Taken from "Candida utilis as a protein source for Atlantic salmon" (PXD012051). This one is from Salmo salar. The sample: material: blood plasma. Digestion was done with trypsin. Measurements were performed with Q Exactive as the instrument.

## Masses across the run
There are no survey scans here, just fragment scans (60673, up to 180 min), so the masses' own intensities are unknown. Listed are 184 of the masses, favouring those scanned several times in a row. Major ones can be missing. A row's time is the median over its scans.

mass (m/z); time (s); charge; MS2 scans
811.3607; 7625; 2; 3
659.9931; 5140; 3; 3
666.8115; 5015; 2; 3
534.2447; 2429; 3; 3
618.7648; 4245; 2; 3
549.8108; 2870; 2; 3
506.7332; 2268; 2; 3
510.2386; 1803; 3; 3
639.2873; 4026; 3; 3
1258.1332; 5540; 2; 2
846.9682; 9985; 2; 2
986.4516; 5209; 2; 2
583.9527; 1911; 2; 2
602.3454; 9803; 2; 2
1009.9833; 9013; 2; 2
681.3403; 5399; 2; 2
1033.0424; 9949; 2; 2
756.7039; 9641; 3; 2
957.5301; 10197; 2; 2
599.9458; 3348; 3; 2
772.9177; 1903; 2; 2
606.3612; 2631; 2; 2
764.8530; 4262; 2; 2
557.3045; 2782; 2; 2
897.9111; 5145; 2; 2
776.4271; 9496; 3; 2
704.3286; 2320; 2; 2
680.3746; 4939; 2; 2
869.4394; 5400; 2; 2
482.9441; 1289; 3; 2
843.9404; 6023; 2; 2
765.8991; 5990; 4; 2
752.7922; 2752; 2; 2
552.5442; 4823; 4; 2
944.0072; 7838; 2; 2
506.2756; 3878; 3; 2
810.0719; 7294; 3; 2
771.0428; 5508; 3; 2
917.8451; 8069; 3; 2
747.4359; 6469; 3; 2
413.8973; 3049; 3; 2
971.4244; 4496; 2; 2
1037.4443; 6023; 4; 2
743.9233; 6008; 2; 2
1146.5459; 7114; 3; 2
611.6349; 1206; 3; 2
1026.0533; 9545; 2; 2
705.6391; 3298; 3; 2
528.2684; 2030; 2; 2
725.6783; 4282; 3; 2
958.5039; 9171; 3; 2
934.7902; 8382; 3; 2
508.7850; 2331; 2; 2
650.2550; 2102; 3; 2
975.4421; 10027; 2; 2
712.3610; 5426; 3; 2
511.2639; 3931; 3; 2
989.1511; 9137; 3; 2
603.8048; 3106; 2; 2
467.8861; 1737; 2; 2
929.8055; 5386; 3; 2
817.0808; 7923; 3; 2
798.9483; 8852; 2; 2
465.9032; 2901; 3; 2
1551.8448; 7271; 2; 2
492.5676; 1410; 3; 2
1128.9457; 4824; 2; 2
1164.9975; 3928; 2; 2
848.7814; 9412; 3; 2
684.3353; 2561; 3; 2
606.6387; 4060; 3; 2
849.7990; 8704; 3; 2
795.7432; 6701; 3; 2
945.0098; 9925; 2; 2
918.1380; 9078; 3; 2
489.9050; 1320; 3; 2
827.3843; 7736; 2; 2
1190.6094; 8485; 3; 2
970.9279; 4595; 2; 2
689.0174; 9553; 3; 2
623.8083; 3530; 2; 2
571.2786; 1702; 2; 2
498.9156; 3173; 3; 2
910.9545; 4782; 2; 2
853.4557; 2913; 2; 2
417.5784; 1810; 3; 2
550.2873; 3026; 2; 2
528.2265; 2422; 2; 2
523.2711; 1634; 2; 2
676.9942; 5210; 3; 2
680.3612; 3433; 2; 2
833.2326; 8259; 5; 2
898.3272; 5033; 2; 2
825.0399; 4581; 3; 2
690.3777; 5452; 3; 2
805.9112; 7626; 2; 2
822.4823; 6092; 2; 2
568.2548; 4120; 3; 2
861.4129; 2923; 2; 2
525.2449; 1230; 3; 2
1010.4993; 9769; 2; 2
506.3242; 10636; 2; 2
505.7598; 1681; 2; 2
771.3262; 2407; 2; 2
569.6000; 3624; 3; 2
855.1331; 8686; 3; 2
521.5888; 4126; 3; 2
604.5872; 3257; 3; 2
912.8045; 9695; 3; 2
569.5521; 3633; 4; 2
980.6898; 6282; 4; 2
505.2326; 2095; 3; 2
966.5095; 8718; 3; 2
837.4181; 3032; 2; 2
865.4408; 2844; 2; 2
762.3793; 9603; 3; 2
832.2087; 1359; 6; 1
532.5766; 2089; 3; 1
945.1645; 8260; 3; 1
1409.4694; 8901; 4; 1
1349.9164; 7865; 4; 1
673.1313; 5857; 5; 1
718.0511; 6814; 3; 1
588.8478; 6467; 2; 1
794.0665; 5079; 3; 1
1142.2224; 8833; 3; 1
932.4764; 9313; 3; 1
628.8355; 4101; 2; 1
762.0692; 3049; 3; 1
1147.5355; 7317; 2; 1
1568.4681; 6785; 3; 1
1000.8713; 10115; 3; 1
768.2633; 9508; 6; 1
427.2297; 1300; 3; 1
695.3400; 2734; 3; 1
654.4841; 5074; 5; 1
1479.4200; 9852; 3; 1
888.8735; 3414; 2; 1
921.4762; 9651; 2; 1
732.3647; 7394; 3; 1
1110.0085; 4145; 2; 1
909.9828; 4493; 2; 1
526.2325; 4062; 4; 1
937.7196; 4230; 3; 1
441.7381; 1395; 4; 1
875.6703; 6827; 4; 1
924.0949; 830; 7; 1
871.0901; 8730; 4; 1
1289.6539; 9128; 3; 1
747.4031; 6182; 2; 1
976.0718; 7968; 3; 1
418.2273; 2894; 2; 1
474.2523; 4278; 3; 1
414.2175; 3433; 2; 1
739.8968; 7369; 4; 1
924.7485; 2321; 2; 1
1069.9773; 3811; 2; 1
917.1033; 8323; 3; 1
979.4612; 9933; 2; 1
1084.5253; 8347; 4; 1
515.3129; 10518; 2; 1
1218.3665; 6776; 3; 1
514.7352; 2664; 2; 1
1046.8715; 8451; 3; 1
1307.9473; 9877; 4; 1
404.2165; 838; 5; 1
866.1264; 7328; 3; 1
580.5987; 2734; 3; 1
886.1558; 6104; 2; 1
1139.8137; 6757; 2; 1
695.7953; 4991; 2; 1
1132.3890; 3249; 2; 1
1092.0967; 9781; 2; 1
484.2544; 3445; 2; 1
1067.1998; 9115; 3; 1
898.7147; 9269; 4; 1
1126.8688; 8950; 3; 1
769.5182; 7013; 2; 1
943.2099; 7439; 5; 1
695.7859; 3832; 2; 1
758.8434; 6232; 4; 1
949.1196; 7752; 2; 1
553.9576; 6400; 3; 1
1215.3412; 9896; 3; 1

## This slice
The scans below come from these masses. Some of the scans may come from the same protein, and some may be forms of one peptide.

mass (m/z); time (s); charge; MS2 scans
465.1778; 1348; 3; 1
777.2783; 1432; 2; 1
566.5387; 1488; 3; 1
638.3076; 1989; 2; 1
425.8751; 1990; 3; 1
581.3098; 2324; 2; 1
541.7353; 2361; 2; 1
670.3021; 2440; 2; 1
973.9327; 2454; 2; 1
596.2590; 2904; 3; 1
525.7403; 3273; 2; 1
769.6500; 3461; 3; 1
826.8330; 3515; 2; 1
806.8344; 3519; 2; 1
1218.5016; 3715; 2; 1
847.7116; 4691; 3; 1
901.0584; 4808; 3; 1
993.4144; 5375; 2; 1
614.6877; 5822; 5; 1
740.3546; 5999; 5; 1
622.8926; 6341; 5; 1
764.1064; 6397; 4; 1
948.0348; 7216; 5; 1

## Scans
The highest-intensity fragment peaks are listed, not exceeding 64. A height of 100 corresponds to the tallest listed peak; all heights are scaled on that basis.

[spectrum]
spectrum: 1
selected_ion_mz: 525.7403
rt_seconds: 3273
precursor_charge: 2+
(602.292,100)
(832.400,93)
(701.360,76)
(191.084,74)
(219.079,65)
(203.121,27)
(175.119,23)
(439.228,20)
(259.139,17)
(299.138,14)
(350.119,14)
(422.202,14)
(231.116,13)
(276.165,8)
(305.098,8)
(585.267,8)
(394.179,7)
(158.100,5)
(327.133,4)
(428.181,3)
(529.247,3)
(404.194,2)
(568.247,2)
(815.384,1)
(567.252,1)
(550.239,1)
Matched peaks:
m/z 175.119: y1
m/z 276.165: y2
m/z 439.228: y3
m/z 602.292: y4
m/z 701.360: y5
m/z 832.400: y6
m/z 219.079: b2
m/z 350.119: b3
m/z 259.139: y2-NH3
m/z 422.202: y3-NH3
m/z 585.267: y4-NH3
m/z 191.084: a2
m/z 203.121: internal MV-CO
m/z 231.116: internal MV
m/z 299.138: internal YY-CO
m/z 327.133: internal YY
m/z 394.179: internal MVY
m/z 428.181: internal YYT
Proposed peptides:
1) SMMVYYTR | almost certain

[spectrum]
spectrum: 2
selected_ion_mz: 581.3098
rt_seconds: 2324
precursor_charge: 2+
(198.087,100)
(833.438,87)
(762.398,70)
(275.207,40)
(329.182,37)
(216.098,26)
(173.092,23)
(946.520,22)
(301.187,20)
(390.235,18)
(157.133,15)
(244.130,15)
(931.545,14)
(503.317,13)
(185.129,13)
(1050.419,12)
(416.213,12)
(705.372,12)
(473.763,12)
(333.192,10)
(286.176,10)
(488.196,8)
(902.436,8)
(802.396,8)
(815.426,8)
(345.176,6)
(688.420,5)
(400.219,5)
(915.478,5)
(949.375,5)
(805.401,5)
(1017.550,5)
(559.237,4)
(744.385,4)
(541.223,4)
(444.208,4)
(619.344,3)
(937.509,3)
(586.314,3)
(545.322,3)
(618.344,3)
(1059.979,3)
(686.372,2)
Matched peaks:
m/z 275.207: y2
m/z 390.235: y3
m/z 503.317: y4
m/z 618.344: y5
m/z 705.372: y6
m/z 762.398: y7
m/z 833.438: y8
m/z 946.520: y9
m/z 473.763: y9(2+)
m/z 1017.550: y10
m/z 216.098: b2
m/z 329.182: b3
m/z 400.219: b4
m/z 744.385: y7-H2O
m/z 815.426: y8-H2O
m/z 198.087: b2-H2O
m/z 301.187: a3
m/z 157.133: internal AL-CO
m/z 185.129: internal AL
m/z 244.130: internal DK
Proposed peptides:
1) (carb)-TALAGSDIDKK | highly likely

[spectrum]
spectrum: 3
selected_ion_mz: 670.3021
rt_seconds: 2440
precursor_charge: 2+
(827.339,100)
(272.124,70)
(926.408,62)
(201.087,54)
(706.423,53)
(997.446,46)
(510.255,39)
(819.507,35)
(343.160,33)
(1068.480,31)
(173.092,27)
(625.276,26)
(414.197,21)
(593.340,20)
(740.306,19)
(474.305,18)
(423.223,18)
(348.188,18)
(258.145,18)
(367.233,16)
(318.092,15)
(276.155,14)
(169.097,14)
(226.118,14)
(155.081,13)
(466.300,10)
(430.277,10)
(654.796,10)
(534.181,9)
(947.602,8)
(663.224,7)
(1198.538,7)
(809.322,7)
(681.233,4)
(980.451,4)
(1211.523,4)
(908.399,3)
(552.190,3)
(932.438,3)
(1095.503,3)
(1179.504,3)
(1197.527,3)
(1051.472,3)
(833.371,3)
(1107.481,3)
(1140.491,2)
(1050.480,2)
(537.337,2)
Matched peaks:
m/z 276.155: y2
m/z 423.223: y3
m/z 510.255: y4
m/z 625.276: y5
m/z 740.306: y6
m/z 827.339: y7
m/z 926.408: y8
m/z 997.446: y9
m/z 1068.480: y10
m/z 1197.527: y11
m/z 272.124: b3
m/z 343.160: b4
m/z 414.197: b5
m/z 258.145: y2-H2O
m/z 809.322: y7-H2O
m/z 908.399: y8-H2O
m/z 1050.480: y10-H2O
m/z 1179.504: y11-H2O
m/z 173.092: internal AE-CO
m/z 201.087: internal AE
m/z 318.092: internal SDD
Proposed peptides:
1) AAEAAVSDDSFEK | almost certain

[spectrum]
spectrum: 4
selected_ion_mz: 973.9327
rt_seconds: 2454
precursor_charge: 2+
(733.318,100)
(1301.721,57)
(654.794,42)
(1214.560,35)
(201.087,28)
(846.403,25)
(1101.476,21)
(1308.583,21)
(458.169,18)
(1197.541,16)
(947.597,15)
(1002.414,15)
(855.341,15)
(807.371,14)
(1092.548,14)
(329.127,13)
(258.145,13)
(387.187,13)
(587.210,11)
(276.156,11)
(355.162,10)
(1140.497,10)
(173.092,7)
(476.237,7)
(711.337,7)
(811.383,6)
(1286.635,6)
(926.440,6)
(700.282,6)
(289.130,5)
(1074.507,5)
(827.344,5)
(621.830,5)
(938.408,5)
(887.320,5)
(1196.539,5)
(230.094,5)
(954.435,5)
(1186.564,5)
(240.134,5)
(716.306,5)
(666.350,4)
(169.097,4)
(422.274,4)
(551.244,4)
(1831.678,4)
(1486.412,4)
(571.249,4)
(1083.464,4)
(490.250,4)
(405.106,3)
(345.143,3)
Matched peaks:
m/z 276.156: y2
m/z 476.237: y4
m/z 733.318: y6
m/z 846.403: y7
m/z 1092.548: y9
m/z 1286.635: y11
m/z 289.130: b2
m/z 855.341: b7
m/z 1002.414: b8
m/z 1101.476: b9
m/z 551.244: b9(2+)
m/z 1214.560: b10
m/z 258.145: y2-H2O
m/z 387.187: y3-H2O
m/z 716.306: y6-NH3
m/z 700.282: b6-H2O
m/z 1083.464: b9-H2O
m/z 1196.539: b10-H2O
m/z 1197.541: b10-NH3
m/z 827.344: a7
m/z 1186.564: a10
m/z 173.092: internal AE-CO
m/z 201.087: internal AE
m/z 329.127: internal PC(cam)A
m/z 458.169: internal PC(cam)AE
m/z 587.210: internal PC(cam)AEE
Proposed peptides:
1) C(cam)KDEQGHFVLPC(cam)AEEK | highly likely

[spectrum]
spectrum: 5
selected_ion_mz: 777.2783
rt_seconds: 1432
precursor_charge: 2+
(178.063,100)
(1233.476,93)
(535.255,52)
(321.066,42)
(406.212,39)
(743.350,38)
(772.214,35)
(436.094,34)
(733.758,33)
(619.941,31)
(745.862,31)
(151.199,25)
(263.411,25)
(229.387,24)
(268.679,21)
Matched peaks:
m/z 406.212: y3
m/z 535.255: y4
m/z 743.350: y6
m/z 1233.476: y10
m/z 321.066: b2
m/z 436.094: b3
Proposed peptides:
1) C(cam)C(cam)DMEDHAEC(cam)VK | highly likely

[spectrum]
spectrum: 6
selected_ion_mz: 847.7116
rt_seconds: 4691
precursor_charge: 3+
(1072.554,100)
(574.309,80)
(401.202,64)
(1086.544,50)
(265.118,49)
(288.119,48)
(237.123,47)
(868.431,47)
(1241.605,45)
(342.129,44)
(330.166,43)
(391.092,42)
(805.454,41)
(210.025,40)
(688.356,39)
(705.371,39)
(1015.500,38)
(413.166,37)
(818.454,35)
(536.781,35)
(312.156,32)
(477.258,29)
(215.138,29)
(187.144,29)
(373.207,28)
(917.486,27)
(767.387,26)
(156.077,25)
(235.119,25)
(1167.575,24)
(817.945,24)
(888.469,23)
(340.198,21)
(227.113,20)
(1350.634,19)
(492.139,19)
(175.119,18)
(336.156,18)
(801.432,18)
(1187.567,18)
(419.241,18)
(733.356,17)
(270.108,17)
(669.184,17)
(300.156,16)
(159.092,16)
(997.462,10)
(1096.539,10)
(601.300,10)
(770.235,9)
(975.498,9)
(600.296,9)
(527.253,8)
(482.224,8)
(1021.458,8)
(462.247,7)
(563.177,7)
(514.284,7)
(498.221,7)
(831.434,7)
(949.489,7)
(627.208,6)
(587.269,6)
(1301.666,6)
Matched peaks:
m/z 156.077: y1
m/z 227.113: y2
m/z 340.198: y3
m/z 477.258: y4
m/z 574.309: y5
m/z 688.356: y6
m/z 801.432: y7
m/z 888.469: y8
m/z 975.498: y9
m/z 1072.554: y10
m/z 536.781: y10(2+)
m/z 1187.567: y11
m/z 1350.634: y12
m/z 215.138: b2
m/z 330.166: b3
m/z 401.202: b4
m/z 514.284: b5
m/z 312.156: b3-H2O
m/z 187.144: a2
m/z 373.207: a4
m/z 270.108: internal TDA-H2O
m/z 288.119: internal TDA
m/z 300.156: internal DAI
m/z 391.092: internal C(cam)DD
m/z 419.241: internal PHIA
m/z 462.247: internal INPH
m/z 492.139: internal TC(cam)DD
Proposed peptides:
1) LTDAIDATC(cam)DDYDPSSINPHIAH | almost certain

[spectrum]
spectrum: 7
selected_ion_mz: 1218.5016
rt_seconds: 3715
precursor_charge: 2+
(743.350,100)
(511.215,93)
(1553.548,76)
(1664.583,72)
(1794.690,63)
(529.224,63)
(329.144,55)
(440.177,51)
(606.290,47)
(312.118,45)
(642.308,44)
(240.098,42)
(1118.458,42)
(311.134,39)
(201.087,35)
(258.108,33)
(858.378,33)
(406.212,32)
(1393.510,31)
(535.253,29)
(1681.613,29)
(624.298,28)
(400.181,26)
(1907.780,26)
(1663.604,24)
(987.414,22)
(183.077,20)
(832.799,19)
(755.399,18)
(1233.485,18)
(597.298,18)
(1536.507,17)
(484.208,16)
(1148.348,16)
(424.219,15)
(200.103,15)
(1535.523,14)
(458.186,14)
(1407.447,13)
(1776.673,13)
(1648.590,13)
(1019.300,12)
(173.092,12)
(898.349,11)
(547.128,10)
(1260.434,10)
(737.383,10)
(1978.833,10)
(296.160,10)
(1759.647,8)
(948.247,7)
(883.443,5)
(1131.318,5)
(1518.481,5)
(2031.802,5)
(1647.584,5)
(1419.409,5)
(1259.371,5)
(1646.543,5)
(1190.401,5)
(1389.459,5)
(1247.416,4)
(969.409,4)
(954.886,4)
Against scan 5, the neutral mass is about 882.45 Da heavier. Recurring here: scan 5's y3, y4, y6 and y10.
Matched peaks:
m/z 406.212: y3
m/z 535.253: y4
m/z 606.290: y5
m/z 743.350: y6
m/z 858.378: y7
m/z 987.414: y8
m/z 1118.458: y9
m/z 1233.485: y10
m/z 1393.510: y11
m/z 1553.548: y12
m/z 1681.613: y13
m/z 1794.690: y14
m/z 1907.780: y15
m/z 1978.833: y16
m/z 201.087: b2
m/z 458.186: b4
m/z 529.224: b5
m/z 642.308: b6
m/z 755.399: b7
m/z 883.443: b8
m/z 969.409: y8-H2O
m/z 1535.523: y12-H2O
m/z 1536.507: y12-NH3
m/z 1663.604: y13-H2O
m/z 1664.583: y13-NH3
m/z 832.799: y13-NH3(2+)
m/z 1776.673: y14-H2O
m/z 183.077: b2-H2O
m/z 312.118: b3-H2O
m/z 440.177: b4-H2O
m/z 511.215: b5-H2O
m/z 624.298: b6-H2O
m/z 737.383: b7-H2O
m/z 173.092: a2
m/z 200.103: internal QA
m/z 240.098: internal EQ-H2O
m/z 258.108: internal EQ
m/z 311.134: internal AEQ-H2O
m/z 329.144: internal AEQ
m/z 400.181: internal AEQA
Proposed peptides:
1) EAEQALLQC(cam)C(cam)DMEDHAEC(cam)VK | highly likely

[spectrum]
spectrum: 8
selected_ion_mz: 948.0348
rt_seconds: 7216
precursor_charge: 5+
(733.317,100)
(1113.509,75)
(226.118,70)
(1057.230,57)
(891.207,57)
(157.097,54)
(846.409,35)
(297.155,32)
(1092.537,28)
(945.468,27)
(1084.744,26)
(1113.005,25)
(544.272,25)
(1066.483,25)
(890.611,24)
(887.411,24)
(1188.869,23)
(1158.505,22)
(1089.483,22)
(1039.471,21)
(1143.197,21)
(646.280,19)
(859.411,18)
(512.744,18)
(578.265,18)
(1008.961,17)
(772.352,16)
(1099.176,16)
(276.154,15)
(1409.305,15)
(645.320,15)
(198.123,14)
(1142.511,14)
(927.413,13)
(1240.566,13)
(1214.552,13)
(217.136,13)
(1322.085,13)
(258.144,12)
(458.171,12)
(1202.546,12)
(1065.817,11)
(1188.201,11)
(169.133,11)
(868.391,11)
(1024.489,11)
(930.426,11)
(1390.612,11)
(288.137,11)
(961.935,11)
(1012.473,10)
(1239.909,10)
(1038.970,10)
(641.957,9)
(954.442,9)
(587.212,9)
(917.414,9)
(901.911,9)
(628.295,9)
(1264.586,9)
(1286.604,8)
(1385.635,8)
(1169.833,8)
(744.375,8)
Matched peaks:
m/z 276.154: y2
m/z 733.317: y6
m/z 846.409: y7
m/z 945.468: y8
m/z 1092.537: y9
m/z 1286.604: y11
m/z 772.352: y13(2+)
m/z 1089.483: y18(2+)
m/z 1214.552: y20(2+)
m/z 1065.817: y27(3+)
m/z 1142.511: y29(3+)
m/z 1188.201: y30(3+)
m/z 890.611: y38(5+)
m/z 157.097: b1
m/z 288.137: b2
m/z 1264.586: b32(3+)
m/z 258.144: y2-H2O
m/z 1038.970: b18-H2O(2+)
m/z 1039.471: b18-NH3(2+)
m/z 297.155: internal PQA
m/z 458.171: internal PC(cam)AE
m/z 587.212: internal PC(cam)AEE
m/z 646.280: internal PQASFD
Proposed peptides:
1) (carb)-IMPQASFDQLHMVSETVHDVLHAC(cam)C(cam)KDEQGHFVLPC(cam)AEEK | about even

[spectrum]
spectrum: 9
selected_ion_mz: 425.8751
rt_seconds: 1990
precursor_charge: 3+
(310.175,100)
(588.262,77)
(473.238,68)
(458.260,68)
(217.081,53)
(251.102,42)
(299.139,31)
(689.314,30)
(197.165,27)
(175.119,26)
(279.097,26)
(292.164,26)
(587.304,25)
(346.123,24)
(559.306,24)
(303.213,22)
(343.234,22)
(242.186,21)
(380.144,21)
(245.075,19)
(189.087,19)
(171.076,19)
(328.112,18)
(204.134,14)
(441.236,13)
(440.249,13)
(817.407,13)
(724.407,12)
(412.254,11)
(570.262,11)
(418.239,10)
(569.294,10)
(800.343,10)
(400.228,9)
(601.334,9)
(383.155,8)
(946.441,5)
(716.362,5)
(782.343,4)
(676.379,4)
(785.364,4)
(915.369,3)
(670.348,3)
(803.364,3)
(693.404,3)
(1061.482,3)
Matched peaks:
m/z 310.175: y2
m/z 473.238: y3
m/z 588.262: y4
m/z 689.314: y5
m/z 242.186: b2
m/z 343.234: b3
m/z 458.260: b4
m/z 587.304: b5
m/z 292.164: y2-H2O
m/z 570.262: y4-H2O
m/z 800.343: y6-H2O
m/z 915.369: y7-H2O
m/z 440.249: b4-H2O
m/z 441.236: b4-NH3
m/z 569.294: b5-H2O
m/z 670.348: b6-H2O
m/z 785.364: b7-H2O
m/z 559.306: a5
m/z 189.087: internal TD-CO
m/z 217.081: internal TD
m/z 245.075: internal DE
m/z 251.102: internal DY-CO
m/z 279.097: internal DY
m/z 328.112: internal TDE-H2O
m/z 346.123: internal TDE
m/z 380.144: internal TDY
Proposed peptides:
1) KITDETDYYK | almost certain

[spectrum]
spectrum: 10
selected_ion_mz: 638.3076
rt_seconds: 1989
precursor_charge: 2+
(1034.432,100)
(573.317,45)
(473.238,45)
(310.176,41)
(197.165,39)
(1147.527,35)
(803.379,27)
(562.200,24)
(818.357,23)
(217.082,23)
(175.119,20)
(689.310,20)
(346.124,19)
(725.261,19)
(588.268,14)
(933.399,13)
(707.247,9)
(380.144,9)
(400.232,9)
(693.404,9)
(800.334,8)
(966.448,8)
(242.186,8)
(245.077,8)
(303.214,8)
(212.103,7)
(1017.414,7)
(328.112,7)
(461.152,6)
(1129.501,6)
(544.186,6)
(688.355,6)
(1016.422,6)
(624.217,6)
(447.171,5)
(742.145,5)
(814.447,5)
Same neutral mass as scan 9, at another charge and at about the same time. Shared peaks include that scan's b2, y2, y3, y4 and y5.
Matched peaks:
m/z 310.176: y2
m/z 473.238: y3
m/z 588.268: y4
m/z 689.310: y5
m/z 818.357: y6
m/z 933.399: y7
m/z 1034.432: y8
m/z 1147.527: y9
m/z 242.186: b2
m/z 688.355: b6
m/z 803.379: b7
m/z 966.448: b8
m/z 1129.501: b9
m/z 800.334: y6-H2O
m/z 1016.422: y8-H2O
m/z 1017.414: y8-NH3
m/z 217.082: internal TD
m/z 245.077: internal DE
m/z 328.112: internal TDE-H2O
m/z 346.124: internal TDE
m/z 380.144: internal TDY
m/z 447.171: internal TDET
m/z 461.152: internal DETD
Proposed peptides:
1) KITDETDYYK | almost certain

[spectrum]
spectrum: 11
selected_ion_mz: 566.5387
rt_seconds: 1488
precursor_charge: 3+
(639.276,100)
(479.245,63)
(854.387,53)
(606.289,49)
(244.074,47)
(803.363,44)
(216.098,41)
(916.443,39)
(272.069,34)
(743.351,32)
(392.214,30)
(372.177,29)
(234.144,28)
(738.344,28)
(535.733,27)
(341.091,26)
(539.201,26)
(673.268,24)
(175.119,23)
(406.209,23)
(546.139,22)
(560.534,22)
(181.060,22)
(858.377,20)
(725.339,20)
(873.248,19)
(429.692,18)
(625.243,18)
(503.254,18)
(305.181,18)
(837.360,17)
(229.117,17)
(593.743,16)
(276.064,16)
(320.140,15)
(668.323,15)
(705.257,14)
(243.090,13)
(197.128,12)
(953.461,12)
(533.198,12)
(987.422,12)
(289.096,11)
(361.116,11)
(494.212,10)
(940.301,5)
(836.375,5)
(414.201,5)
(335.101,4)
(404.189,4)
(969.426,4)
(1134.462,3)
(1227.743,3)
Compared with scan 7, the neutral mass is about 738.39 Da lighter. Recurring here: scan 7's y3, y5, y6, y7 and y8.
Matched peaks:
m/z 406.209: y3
m/z 606.289: y5
m/z 743.351: y6
m/z 372.177: y6(2+)
m/z 858.377: y7
m/z 429.692: y7(2+)
m/z 987.422: y8
m/z 494.212: y8(2+)
m/z 1134.462: y9
m/z 625.243: y10(2+)
m/z 705.257: y11(2+)
m/z 289.096: b2
m/z 725.339: y6-H2O
m/z 272.069: b2-NH3
m/z 546.139: b4-H2O
m/z 560.534: parent-H2O(3+)
m/z 361.116: internal AEC(cam)
Proposed peptides:
1) QC(cam)C(cam)DM(ox)EDHAEC(cam)VK | almost certain

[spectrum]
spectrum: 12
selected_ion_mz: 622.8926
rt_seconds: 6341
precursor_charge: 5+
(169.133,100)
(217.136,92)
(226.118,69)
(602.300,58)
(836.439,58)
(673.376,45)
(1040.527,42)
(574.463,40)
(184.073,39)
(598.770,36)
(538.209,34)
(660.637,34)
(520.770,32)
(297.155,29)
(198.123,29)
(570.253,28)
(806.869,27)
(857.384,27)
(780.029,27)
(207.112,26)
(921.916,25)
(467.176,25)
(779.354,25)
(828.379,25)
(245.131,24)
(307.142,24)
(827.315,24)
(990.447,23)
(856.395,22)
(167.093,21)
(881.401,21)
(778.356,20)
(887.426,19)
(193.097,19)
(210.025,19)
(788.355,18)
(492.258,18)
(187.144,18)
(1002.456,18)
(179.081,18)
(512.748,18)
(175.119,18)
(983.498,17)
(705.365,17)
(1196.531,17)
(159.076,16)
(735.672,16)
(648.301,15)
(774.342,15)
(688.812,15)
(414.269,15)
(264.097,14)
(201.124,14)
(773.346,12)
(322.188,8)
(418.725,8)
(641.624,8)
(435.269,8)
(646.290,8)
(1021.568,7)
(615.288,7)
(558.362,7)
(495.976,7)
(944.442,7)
Matched peaks:
m/z 307.142: y2
m/z 467.176: y3
m/z 538.209: y4
m/z 788.355: y6
m/z 887.426: y7
m/z 1002.456: y8
m/z 1196.531: y9
m/z 598.770: y9(2+)
m/z 648.301: y10(2+)
m/z 806.869: y13(2+)
m/z 856.395: y14(2+)
m/z 921.916: y15(2+)
m/z 990.447: y16(2+)
m/z 660.637: y16(3+)
m/z 779.354: y19(3+)
m/z 828.379: y20(3+)
m/z 857.384: y21(3+)
m/z 245.131: b2
m/z 217.136: a2
m/z 297.155: internal PQA
m/z 322.188: internal LHA
Proposed peptides:
1) IMPQASFDQLHMVSETVH(cam)DVLHAC(cam)C(cam)K | highly likely

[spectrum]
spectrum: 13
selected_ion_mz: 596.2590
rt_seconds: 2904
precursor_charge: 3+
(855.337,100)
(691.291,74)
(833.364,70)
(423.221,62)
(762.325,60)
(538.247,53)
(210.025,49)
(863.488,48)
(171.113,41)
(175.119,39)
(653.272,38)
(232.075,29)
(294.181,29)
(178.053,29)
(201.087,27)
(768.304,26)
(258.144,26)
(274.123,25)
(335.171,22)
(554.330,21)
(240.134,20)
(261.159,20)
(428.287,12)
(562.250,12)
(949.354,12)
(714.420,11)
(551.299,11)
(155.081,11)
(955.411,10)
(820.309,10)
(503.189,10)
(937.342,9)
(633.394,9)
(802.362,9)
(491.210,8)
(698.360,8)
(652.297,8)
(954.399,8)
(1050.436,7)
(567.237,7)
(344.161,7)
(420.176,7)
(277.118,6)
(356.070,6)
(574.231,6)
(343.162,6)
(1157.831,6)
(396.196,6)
Matched peaks:
m/z 423.221: y3
m/z 538.247: y4
m/z 653.272: y5
m/z 768.304: y6
m/z 855.337: y7
m/z 954.399: y8
m/z 420.176: b3
m/z 491.210: b4
m/z 562.250: b5
m/z 691.291: b6
m/z 762.325: b7
m/z 833.364: b8
m/z 258.144: y2-H2O
m/z 171.113: internal AV
m/z 201.087: internal AE
m/z 232.075: internal C(cam)A
m/z 277.118: internal FE
m/z 343.162: internal AAEA
Proposed peptides:
1) KMC(cam)AAEAAVSDDS(fo)FEK | highly likely

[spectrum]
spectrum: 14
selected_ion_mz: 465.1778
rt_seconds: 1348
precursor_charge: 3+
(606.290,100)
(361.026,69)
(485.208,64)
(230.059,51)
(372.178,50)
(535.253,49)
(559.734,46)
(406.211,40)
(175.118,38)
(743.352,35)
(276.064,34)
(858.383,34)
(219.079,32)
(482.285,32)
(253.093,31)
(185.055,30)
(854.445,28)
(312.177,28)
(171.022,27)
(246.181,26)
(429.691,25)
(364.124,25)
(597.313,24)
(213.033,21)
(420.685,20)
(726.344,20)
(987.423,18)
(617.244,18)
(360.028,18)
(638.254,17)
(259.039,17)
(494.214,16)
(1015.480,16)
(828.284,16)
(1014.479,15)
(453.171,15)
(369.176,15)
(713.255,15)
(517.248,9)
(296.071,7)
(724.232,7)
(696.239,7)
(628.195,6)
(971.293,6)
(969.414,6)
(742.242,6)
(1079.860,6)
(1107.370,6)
Compared with scan 5, the neutral mass is about 160.03 Da lighter. Recurring here: scan 5's y3, y4 and y6. Shifted by that mass: that scan's b3 to 276.064 (b2 here).
Matched peaks:
m/z 246.181: y2
m/z 406.211: y3
m/z 535.253: y4
m/z 606.290: y5
m/z 743.352: y6
m/z 372.178: y6(2+)
m/z 858.383: y7
m/z 429.691: y7(2+)
m/z 987.423: y8
m/z 494.214: y8(2+)
m/z 559.734: y9(2+)
m/z 617.244: y10(2+)
m/z 276.064: b2
m/z 517.248: y4-H2O
m/z 420.685: y7-H2O(2+)
m/z 969.414: y8-H2O
m/z 485.208: y8-H2O(2+)
m/z 253.093: internal DH
m/z 453.171: internal EDHA
Proposed peptides:
1) C(cam)DMEDHAEC(cam)VK | almost certain

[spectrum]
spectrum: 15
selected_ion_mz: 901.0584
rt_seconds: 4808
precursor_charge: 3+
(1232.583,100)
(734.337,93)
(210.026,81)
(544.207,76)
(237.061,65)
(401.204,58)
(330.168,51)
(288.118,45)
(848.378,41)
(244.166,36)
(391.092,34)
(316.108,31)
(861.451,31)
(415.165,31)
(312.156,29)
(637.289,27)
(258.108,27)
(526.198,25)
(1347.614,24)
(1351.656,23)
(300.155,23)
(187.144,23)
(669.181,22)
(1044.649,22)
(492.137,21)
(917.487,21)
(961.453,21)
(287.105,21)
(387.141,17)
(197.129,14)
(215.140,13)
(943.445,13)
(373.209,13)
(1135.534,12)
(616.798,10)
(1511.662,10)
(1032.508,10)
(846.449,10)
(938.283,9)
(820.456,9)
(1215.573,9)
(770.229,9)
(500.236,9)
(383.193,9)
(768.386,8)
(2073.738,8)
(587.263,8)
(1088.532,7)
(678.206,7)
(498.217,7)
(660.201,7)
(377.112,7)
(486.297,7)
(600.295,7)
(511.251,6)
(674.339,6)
Relative to scan 6, the neutral mass is about 160.04 Da heavier. The peaks in common include that scan's b2, b3 and b4. Moved by the same mass: scan 6's y3 to 500.236 (y4 here), y4 to 637.289 (y5 here), y5 to 734.337 (y6 here), y6 to 848.378 (y7 here), y7 to 961.453 (y8 here).
Matched peaks:
m/z 316.108: y2
m/z 387.141: y3
m/z 500.236: y4
m/z 637.289: y5
m/z 734.337: y6
m/z 848.378: y7
m/z 961.453: y8
m/z 1135.534: y10
m/z 1232.583: y11
m/z 616.798: y11(2+)
m/z 1347.614: y12
m/z 215.140: b2
m/z 330.168: b3
m/z 401.204: b4
m/z 1215.573: y11-NH3
m/z 197.129: b2-H2O
m/z 312.156: b3-H2O
m/z 383.193: b4-H2O
m/z 187.144: a2
m/z 373.209: a4
m/z 288.118: internal TDA
m/z 300.155: internal DAI
m/z 377.112: internal TC(cam)D
m/z 391.092: internal C(cam)DD
m/z 492.137: internal TC(cam)DD
Proposed peptides:
1) LTDAIDATC(cam)DDYDPSSINPHIAHC(cam) | almost certain

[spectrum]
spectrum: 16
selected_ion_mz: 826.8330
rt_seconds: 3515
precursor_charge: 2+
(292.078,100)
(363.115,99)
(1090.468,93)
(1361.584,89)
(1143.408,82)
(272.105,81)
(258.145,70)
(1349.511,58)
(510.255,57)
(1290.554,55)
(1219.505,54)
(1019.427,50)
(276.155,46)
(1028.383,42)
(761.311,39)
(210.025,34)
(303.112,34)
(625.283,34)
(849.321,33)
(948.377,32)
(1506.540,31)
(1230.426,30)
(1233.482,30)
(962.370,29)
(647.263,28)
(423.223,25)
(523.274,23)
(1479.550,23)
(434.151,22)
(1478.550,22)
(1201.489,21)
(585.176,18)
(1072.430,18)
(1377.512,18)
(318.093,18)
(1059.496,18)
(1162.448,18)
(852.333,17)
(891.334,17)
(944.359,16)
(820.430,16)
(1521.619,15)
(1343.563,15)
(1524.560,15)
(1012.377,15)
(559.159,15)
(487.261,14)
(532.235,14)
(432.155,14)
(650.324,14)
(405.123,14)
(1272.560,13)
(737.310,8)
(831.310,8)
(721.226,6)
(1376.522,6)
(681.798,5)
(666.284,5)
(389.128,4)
Compared with scan 3, this peptide measures about 313.06 Da heavier. Shared peaks include scan 3's y2, y3, y4 and y5.
Matched peaks:
m/z 276.155: y2
m/z 423.223: y3
m/z 510.255: y4
m/z 625.283: y5
m/z 849.321: y7
m/z 1019.427: y9
m/z 1090.468: y10
m/z 1219.505: y11
m/z 1290.554: y12
m/z 1361.584: y13
m/z 1521.619: y14
m/z 761.311: y14(2+)
m/z 292.078: b2
m/z 363.115: b3
m/z 434.151: b4
m/z 1028.383: b10
m/z 1143.408: b11
m/z 1230.426: b12
m/z 1377.512: b13
m/z 1506.540: b14
m/z 258.145: y2-H2O
m/z 831.310: y7-H2O
m/z 1201.489: y11-H2O
m/z 1343.563: y13-H2O
m/z 1349.511: a13
m/z 1478.550: a14
m/z 303.112: internal C(cam)AA
m/z 432.155: internal C(cam)AAE
m/z 1479.550: a14 13C
Proposed peptides:
1) MC(cam)AAEAAVSDDSFEK and a sodium ion in place of a proton (+21.982 Da), position not fixed by the fragments | highly likely

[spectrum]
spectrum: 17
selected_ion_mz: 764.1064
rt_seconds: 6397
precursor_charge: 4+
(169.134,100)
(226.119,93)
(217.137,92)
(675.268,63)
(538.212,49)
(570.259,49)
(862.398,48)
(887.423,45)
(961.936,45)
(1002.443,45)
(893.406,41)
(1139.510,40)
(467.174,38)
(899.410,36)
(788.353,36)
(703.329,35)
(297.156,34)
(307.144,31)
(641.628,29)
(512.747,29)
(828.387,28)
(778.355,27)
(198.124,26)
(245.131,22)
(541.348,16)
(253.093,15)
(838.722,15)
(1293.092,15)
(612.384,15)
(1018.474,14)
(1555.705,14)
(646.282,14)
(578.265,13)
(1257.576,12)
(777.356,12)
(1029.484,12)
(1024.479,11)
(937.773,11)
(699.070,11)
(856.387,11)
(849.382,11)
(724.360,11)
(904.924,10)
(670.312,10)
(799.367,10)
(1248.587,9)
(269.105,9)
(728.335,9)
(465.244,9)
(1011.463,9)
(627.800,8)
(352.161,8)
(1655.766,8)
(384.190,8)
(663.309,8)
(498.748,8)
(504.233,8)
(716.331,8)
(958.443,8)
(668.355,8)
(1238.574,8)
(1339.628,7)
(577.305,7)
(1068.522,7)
Against scan 12, this peptide measures about 57.03 Da lighter. Shared peaks include scan 12's b2, y2, y3, y4, y6, y7 and y8. Shifted by that mass, divided by the ion's charge: that scan's y9 to 1139.510, y9(2+) to 570.259, y13(2+) to 778.355, y15(2+) to 893.406, y16(2+) to 961.936.
Matched peaks:
m/z 307.144: y2
m/z 467.174: y3
m/z 538.212: y4
m/z 675.268: y5
m/z 788.353: y6
m/z 887.423: y7
m/z 1002.443: y8
m/z 1139.510: y9
m/z 570.259: y9(2+)
m/z 1238.574: y10
m/z 1339.628: y11
m/z 670.312: y11(2+)
m/z 1555.705: y13
m/z 778.355: y13(2+)
m/z 893.406: y15(2+)
m/z 961.936: y16(2+)
m/z 641.628: y16(3+)
m/z 245.131: b2
m/z 1018.474: b9
m/z 849.382: b15-NH3(2+)
m/z 899.410: b16-H2O(2+)
m/z 217.137: a2
m/z 198.124: internal PQ-CO
m/z 226.119: internal PQ
m/z 253.093: internal HD
m/z 269.105: internal HM
m/z 297.156: internal PQA
m/z 352.161: internal VHD
m/z 384.190: internal PQAS
m/z 465.244: internal HDVL
m/z 646.282: internal PQASFD
Proposed peptides:
1) IMPQASFDQLHMVSETVHDVLHAC(cam)C(cam)K | almost certain

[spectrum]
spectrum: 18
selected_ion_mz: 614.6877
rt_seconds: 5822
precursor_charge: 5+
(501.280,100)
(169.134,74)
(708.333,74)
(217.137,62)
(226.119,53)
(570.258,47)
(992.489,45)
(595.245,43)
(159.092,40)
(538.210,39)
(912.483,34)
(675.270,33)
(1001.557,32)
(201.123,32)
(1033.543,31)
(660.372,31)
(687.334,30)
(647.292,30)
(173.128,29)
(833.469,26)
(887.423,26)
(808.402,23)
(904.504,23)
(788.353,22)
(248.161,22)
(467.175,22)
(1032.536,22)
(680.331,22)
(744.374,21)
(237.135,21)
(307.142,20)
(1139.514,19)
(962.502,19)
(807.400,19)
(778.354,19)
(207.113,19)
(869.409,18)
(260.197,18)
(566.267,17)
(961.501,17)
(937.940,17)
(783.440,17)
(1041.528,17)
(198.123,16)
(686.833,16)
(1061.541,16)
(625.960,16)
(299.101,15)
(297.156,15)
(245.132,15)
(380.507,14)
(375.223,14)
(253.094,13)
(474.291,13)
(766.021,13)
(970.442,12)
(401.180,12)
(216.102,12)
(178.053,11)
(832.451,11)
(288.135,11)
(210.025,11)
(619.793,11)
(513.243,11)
Compared with scan 17, this peptide measures about 16.01 Da heavier. The peaks in common include scan 17's y3, y4, y5, y6, y7, y9, y9(2+) and y13(2+).
Matched peaks:
m/z 307.142: y2
m/z 467.175: y3
m/z 538.210: y4
m/z 675.270: y5
m/z 788.353: y6
m/z 887.423: y7
m/z 1139.514: y9
m/z 570.258: y9(2+)
m/z 380.507: y9(3+)
m/z 619.793: y10(2+)
m/z 778.354: y13(2+)
m/z 245.132: b2
m/z 708.333: b12(2+)
m/z 217.137: a2
m/z 297.156: internal PQA
Proposed peptides:
1) IMPQASFDQLHM(ox)VSETVHDVLHAC(cam)C(cam)K | highly likely

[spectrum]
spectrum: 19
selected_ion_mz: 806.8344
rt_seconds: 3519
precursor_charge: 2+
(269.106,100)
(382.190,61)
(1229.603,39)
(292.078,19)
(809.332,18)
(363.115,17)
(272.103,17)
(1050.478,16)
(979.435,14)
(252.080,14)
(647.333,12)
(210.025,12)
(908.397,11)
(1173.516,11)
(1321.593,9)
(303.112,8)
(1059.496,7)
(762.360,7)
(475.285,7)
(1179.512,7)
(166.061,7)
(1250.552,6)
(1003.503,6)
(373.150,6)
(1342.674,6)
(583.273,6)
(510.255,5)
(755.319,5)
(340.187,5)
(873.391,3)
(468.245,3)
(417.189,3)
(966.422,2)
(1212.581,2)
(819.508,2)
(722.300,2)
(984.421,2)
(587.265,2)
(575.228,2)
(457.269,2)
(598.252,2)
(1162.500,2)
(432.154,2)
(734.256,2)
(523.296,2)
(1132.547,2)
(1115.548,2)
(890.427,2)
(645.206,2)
Matched peaks:
m/z 510.255: y4
m/z 722.300: y6
m/z 809.332: y7
m/z 908.397: y8
m/z 979.435: y9
m/z 1050.478: y10
m/z 1179.512: y11
m/z 1250.552: y12
m/z 1321.593: y13
m/z 292.078: b2
m/z 363.115: b3
m/z 303.112: internal C(cam)AA
m/z 432.154: internal C(cam)AAE
Proposed peptides:
1) MC(cam)AAEAAVSD(-h2o)DSFEK | about even
2) MC(cam)AAEAAVSDD(-h2o)SFEK | about even

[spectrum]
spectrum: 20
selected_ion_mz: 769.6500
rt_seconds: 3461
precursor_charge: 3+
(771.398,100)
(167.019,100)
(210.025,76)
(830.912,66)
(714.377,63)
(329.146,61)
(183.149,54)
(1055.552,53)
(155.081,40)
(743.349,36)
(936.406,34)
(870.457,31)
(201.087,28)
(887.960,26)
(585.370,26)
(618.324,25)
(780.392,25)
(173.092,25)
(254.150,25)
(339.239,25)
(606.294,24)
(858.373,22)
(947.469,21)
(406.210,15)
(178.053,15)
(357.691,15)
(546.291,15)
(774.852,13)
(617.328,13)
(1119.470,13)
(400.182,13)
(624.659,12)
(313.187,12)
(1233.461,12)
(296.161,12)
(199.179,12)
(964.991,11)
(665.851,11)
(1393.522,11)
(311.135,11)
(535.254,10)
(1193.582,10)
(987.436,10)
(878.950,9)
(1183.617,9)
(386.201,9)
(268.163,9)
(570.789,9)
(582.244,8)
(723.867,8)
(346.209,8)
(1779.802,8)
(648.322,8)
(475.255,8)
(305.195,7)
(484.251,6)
Relative to scan 7, the neutral mass is about 129.06 Da lighter. The peaks in common include that scan's y3, y4, y5, y6, y7, y8 and y11.
Matched peaks:
m/z 406.210: y3
m/z 535.254: y4
m/z 606.294: y5
m/z 743.349: y6
m/z 858.373: y7
m/z 987.436: y8
m/z 1393.522: y11
m/z 201.087: b2
m/z 329.146: b3
m/z 400.182: b4
m/z 311.135: b3-H2O
m/z 173.092: a2
Proposed peptides:
1) AEQALLQC(cam)C(cam)DMEDHAEC(cam)VK | almost certain

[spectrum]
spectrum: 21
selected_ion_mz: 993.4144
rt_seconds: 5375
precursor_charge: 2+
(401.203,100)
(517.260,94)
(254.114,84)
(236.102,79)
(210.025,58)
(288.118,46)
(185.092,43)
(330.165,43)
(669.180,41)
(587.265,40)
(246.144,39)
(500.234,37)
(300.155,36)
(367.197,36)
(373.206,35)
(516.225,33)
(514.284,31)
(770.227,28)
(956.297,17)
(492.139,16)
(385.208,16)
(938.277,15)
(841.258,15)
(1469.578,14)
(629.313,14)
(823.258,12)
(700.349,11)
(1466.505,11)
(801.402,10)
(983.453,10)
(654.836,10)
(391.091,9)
Against scan 6, this peptide measures about 555.30 Da lighter. Shared peaks include that scan's b3, b4 and b5. Shifted by that mass: that scan's y10 to 517.260 (y5 here).
Matched peaks:
m/z 246.144: y2
m/z 517.260: y5
m/z 330.165: b3
m/z 401.203: b4
m/z 514.284: b5
m/z 629.313: b6
m/z 700.349: b7
m/z 801.402: b8
m/z 1469.578: b13
m/z 500.234: y5-NH3
m/z 373.206: a4
m/z 288.118: internal TDA
m/z 300.155: internal DAI
m/z 385.208: internal PSSI
m/z 391.091: internal C(cam)DD
m/z 492.139: internal TC(cam)DD
Proposed peptides:
1) LTDAIDATC(cam)DDYDPSSIN | highly likely

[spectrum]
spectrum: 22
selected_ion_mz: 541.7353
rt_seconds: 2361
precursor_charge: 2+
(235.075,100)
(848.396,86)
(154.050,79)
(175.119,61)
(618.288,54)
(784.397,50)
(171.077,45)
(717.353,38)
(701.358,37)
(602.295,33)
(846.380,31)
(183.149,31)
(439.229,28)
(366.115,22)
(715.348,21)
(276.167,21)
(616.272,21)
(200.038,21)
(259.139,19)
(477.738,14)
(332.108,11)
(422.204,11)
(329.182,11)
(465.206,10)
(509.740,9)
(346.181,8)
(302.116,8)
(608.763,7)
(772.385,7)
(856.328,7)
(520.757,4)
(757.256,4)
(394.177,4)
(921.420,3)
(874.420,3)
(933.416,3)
Against scan 1, the neutral mass is about 31.99 Da heavier. Recurring here: that scan's y1, y2, y3, y4 and y5.
Matched peaks:
m/z 175.119: y1
m/z 276.167: y2
m/z 439.229: y3
m/z 602.295: y4
m/z 701.358: y5
m/z 848.396: y6
m/z 235.075: b2
m/z 259.139: y2-NH3
m/z 422.204: y3-NH3
m/z 784.397: y6-CH4SO
m/z 171.077: b2-CH4SO
m/z 509.740: parent-CH4SO(2+)
Proposed peptides:
1) SM(ox)M(ox)VYYTR | almost certain

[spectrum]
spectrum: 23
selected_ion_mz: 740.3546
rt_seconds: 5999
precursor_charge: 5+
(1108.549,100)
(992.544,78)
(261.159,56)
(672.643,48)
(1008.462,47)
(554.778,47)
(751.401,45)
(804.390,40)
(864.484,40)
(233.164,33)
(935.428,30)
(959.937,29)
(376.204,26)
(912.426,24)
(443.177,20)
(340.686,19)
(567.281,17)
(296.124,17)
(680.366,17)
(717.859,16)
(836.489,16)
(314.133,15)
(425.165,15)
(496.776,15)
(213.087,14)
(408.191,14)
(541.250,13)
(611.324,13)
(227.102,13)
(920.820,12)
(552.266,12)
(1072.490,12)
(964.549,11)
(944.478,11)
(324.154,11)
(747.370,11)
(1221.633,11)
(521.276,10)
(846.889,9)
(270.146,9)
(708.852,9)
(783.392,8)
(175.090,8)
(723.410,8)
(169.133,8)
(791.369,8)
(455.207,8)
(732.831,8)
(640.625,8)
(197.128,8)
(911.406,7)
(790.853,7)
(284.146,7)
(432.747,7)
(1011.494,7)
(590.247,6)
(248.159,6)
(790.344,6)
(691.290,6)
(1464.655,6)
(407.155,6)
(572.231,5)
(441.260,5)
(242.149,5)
Matched peaks:
m/z 248.159: y2
m/z 408.191: y3
m/z 521.276: y4
m/z 747.370: y6
m/z 804.390: y7
m/z 935.428: y8
m/z 1072.490: y9
m/z 1464.655: y13
m/z 732.831: y13(2+)
m/z 790.344: y14(2+)
m/z 846.889: y15(2+)
m/z 911.406: y16(2+)
m/z 959.937: y17(2+)
m/z 1008.462: y18(2+)
m/z 672.643: y18(3+)
m/z 567.281: b4
m/z 284.146: b4(2+)
m/z 680.366: b5
m/z 340.686: b5(2+)
m/z 751.401: b6
m/z 376.204: b6(2+)
m/z 864.484: b7
m/z 432.747: b7(2+)
m/z 992.544: b8
m/z 496.776: b8(2+)
m/z 717.859: b12(2+)
m/z 708.852: b12-H2O(2+)
m/z 1108.549: b19-H2O(2+)
m/z 723.410: a6
m/z 836.489: a7
m/z 964.549: a8
m/z 213.087: internal PD
m/z 227.102: internal PE
m/z 242.149: internal IQ
m/z 296.124: internal PDT-H2O
m/z 314.133: internal PDT
m/z 324.154: internal PPE
m/z 443.177: internal PDTE
m/z 552.266: internal PPELD
m/z 590.247: internal PDTEF
m/z 691.290: internal PDTEFT
Proposed peptides:
1) RHC(cam)ILAIQPDTEFTPPELDASSFHMGPELC(cam)TK | almost certain

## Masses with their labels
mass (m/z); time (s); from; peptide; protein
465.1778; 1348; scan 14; C(cam)DMEDHAEC(cam)VK; alb1 (or a close relative)
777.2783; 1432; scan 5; C(cam)C(cam)DMEDHAEC(cam)VK; alb1 (or a close relative)
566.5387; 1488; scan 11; QC(cam)C(cam)DM(ox)EDHAEC(cam)VK; alb1 (or a close relative)
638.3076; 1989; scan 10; KITDETDYYK; alb1 (or a close relative)
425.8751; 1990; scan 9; KITDETDYYK; alb1 (or a close relative)
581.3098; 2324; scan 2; (carb)-TALAGSDIDKK; alb1 (or a close relative)
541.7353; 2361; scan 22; SM(ox)M(ox)VYYTR; alb1 (or a close relative)
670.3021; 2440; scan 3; AAEAAVSDDSFEK; alb1
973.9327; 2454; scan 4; C(cam)KDEQGHFVLPC(cam)AEEK; alb1
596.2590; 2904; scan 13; KMC(cam)AAEAAVSDDS(fo)FEK; alb1
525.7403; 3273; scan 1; SMMVYYTR; alb1 (or a close relative)
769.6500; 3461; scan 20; AEQALLQC(cam)C(cam)DMEDHAEC(cam)VK; alb1 (or a close relative)
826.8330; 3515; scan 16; MC(cam)AAEAAVSDDSFEK, carrying a sodium ion in place of a proton (+21.982 Da) at an undetermined site; alb1
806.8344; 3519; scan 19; MC(cam)AAEAAVSD(-h2o)DSFEK (site uncertain); alb1
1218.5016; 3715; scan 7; EAEQALLQC(cam)C(cam)DMEDHAEC(cam)VK; alb1 (or a close relative)
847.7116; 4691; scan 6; LTDAIDATC(cam)DDYDPSSINPHIAH; alb1 (or a close relative)
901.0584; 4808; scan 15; LTDAIDATC(cam)DDYDPSSINPHIAHC(cam); alb1 (or a close relative)
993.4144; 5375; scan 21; LTDAIDATC(cam)DDYDPSSIN; alb1 (or a close relative)
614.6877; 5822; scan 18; IMPQASFDQLHM(ox)VSETVHDVLHAC(cam)C(cam)K; alb1 (or a close relative)
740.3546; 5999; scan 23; RHC(cam)ILAIQPDTEFTPPELDASSFHMGPELC(cam)TK; alb1 (or a close relative)
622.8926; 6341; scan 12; IMPQASFDQLHMVSETVH(cam)DVLHAC(cam)C(cam)K; alb1 (or a close relative)
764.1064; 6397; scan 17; IMPQASFDQLHMVSETVHDVLHAC(cam)C(cam)K; alb1 (or a close relative)
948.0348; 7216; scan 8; (carb)-IMPQASFDQLHMVSETVHDVLHAC(cam)C(cam)KDEQGHFVLPC(cam)AEEK (only a guess); alb1, if the peptide is right

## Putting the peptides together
- Scans 1, 2, 3, 4, 5, 6, 7, 9, 10, 11, 12, 13, 14, 15, 16, 17, 18, 19, 20, 21, 22 and 23: 17 peptides of Albumin 1 (alb1, P21848). These scans cover residues 372-499 and 508-539 of its 608 residues. 13 of the peptides could also come from a close relative. Scan 8 may belong here too.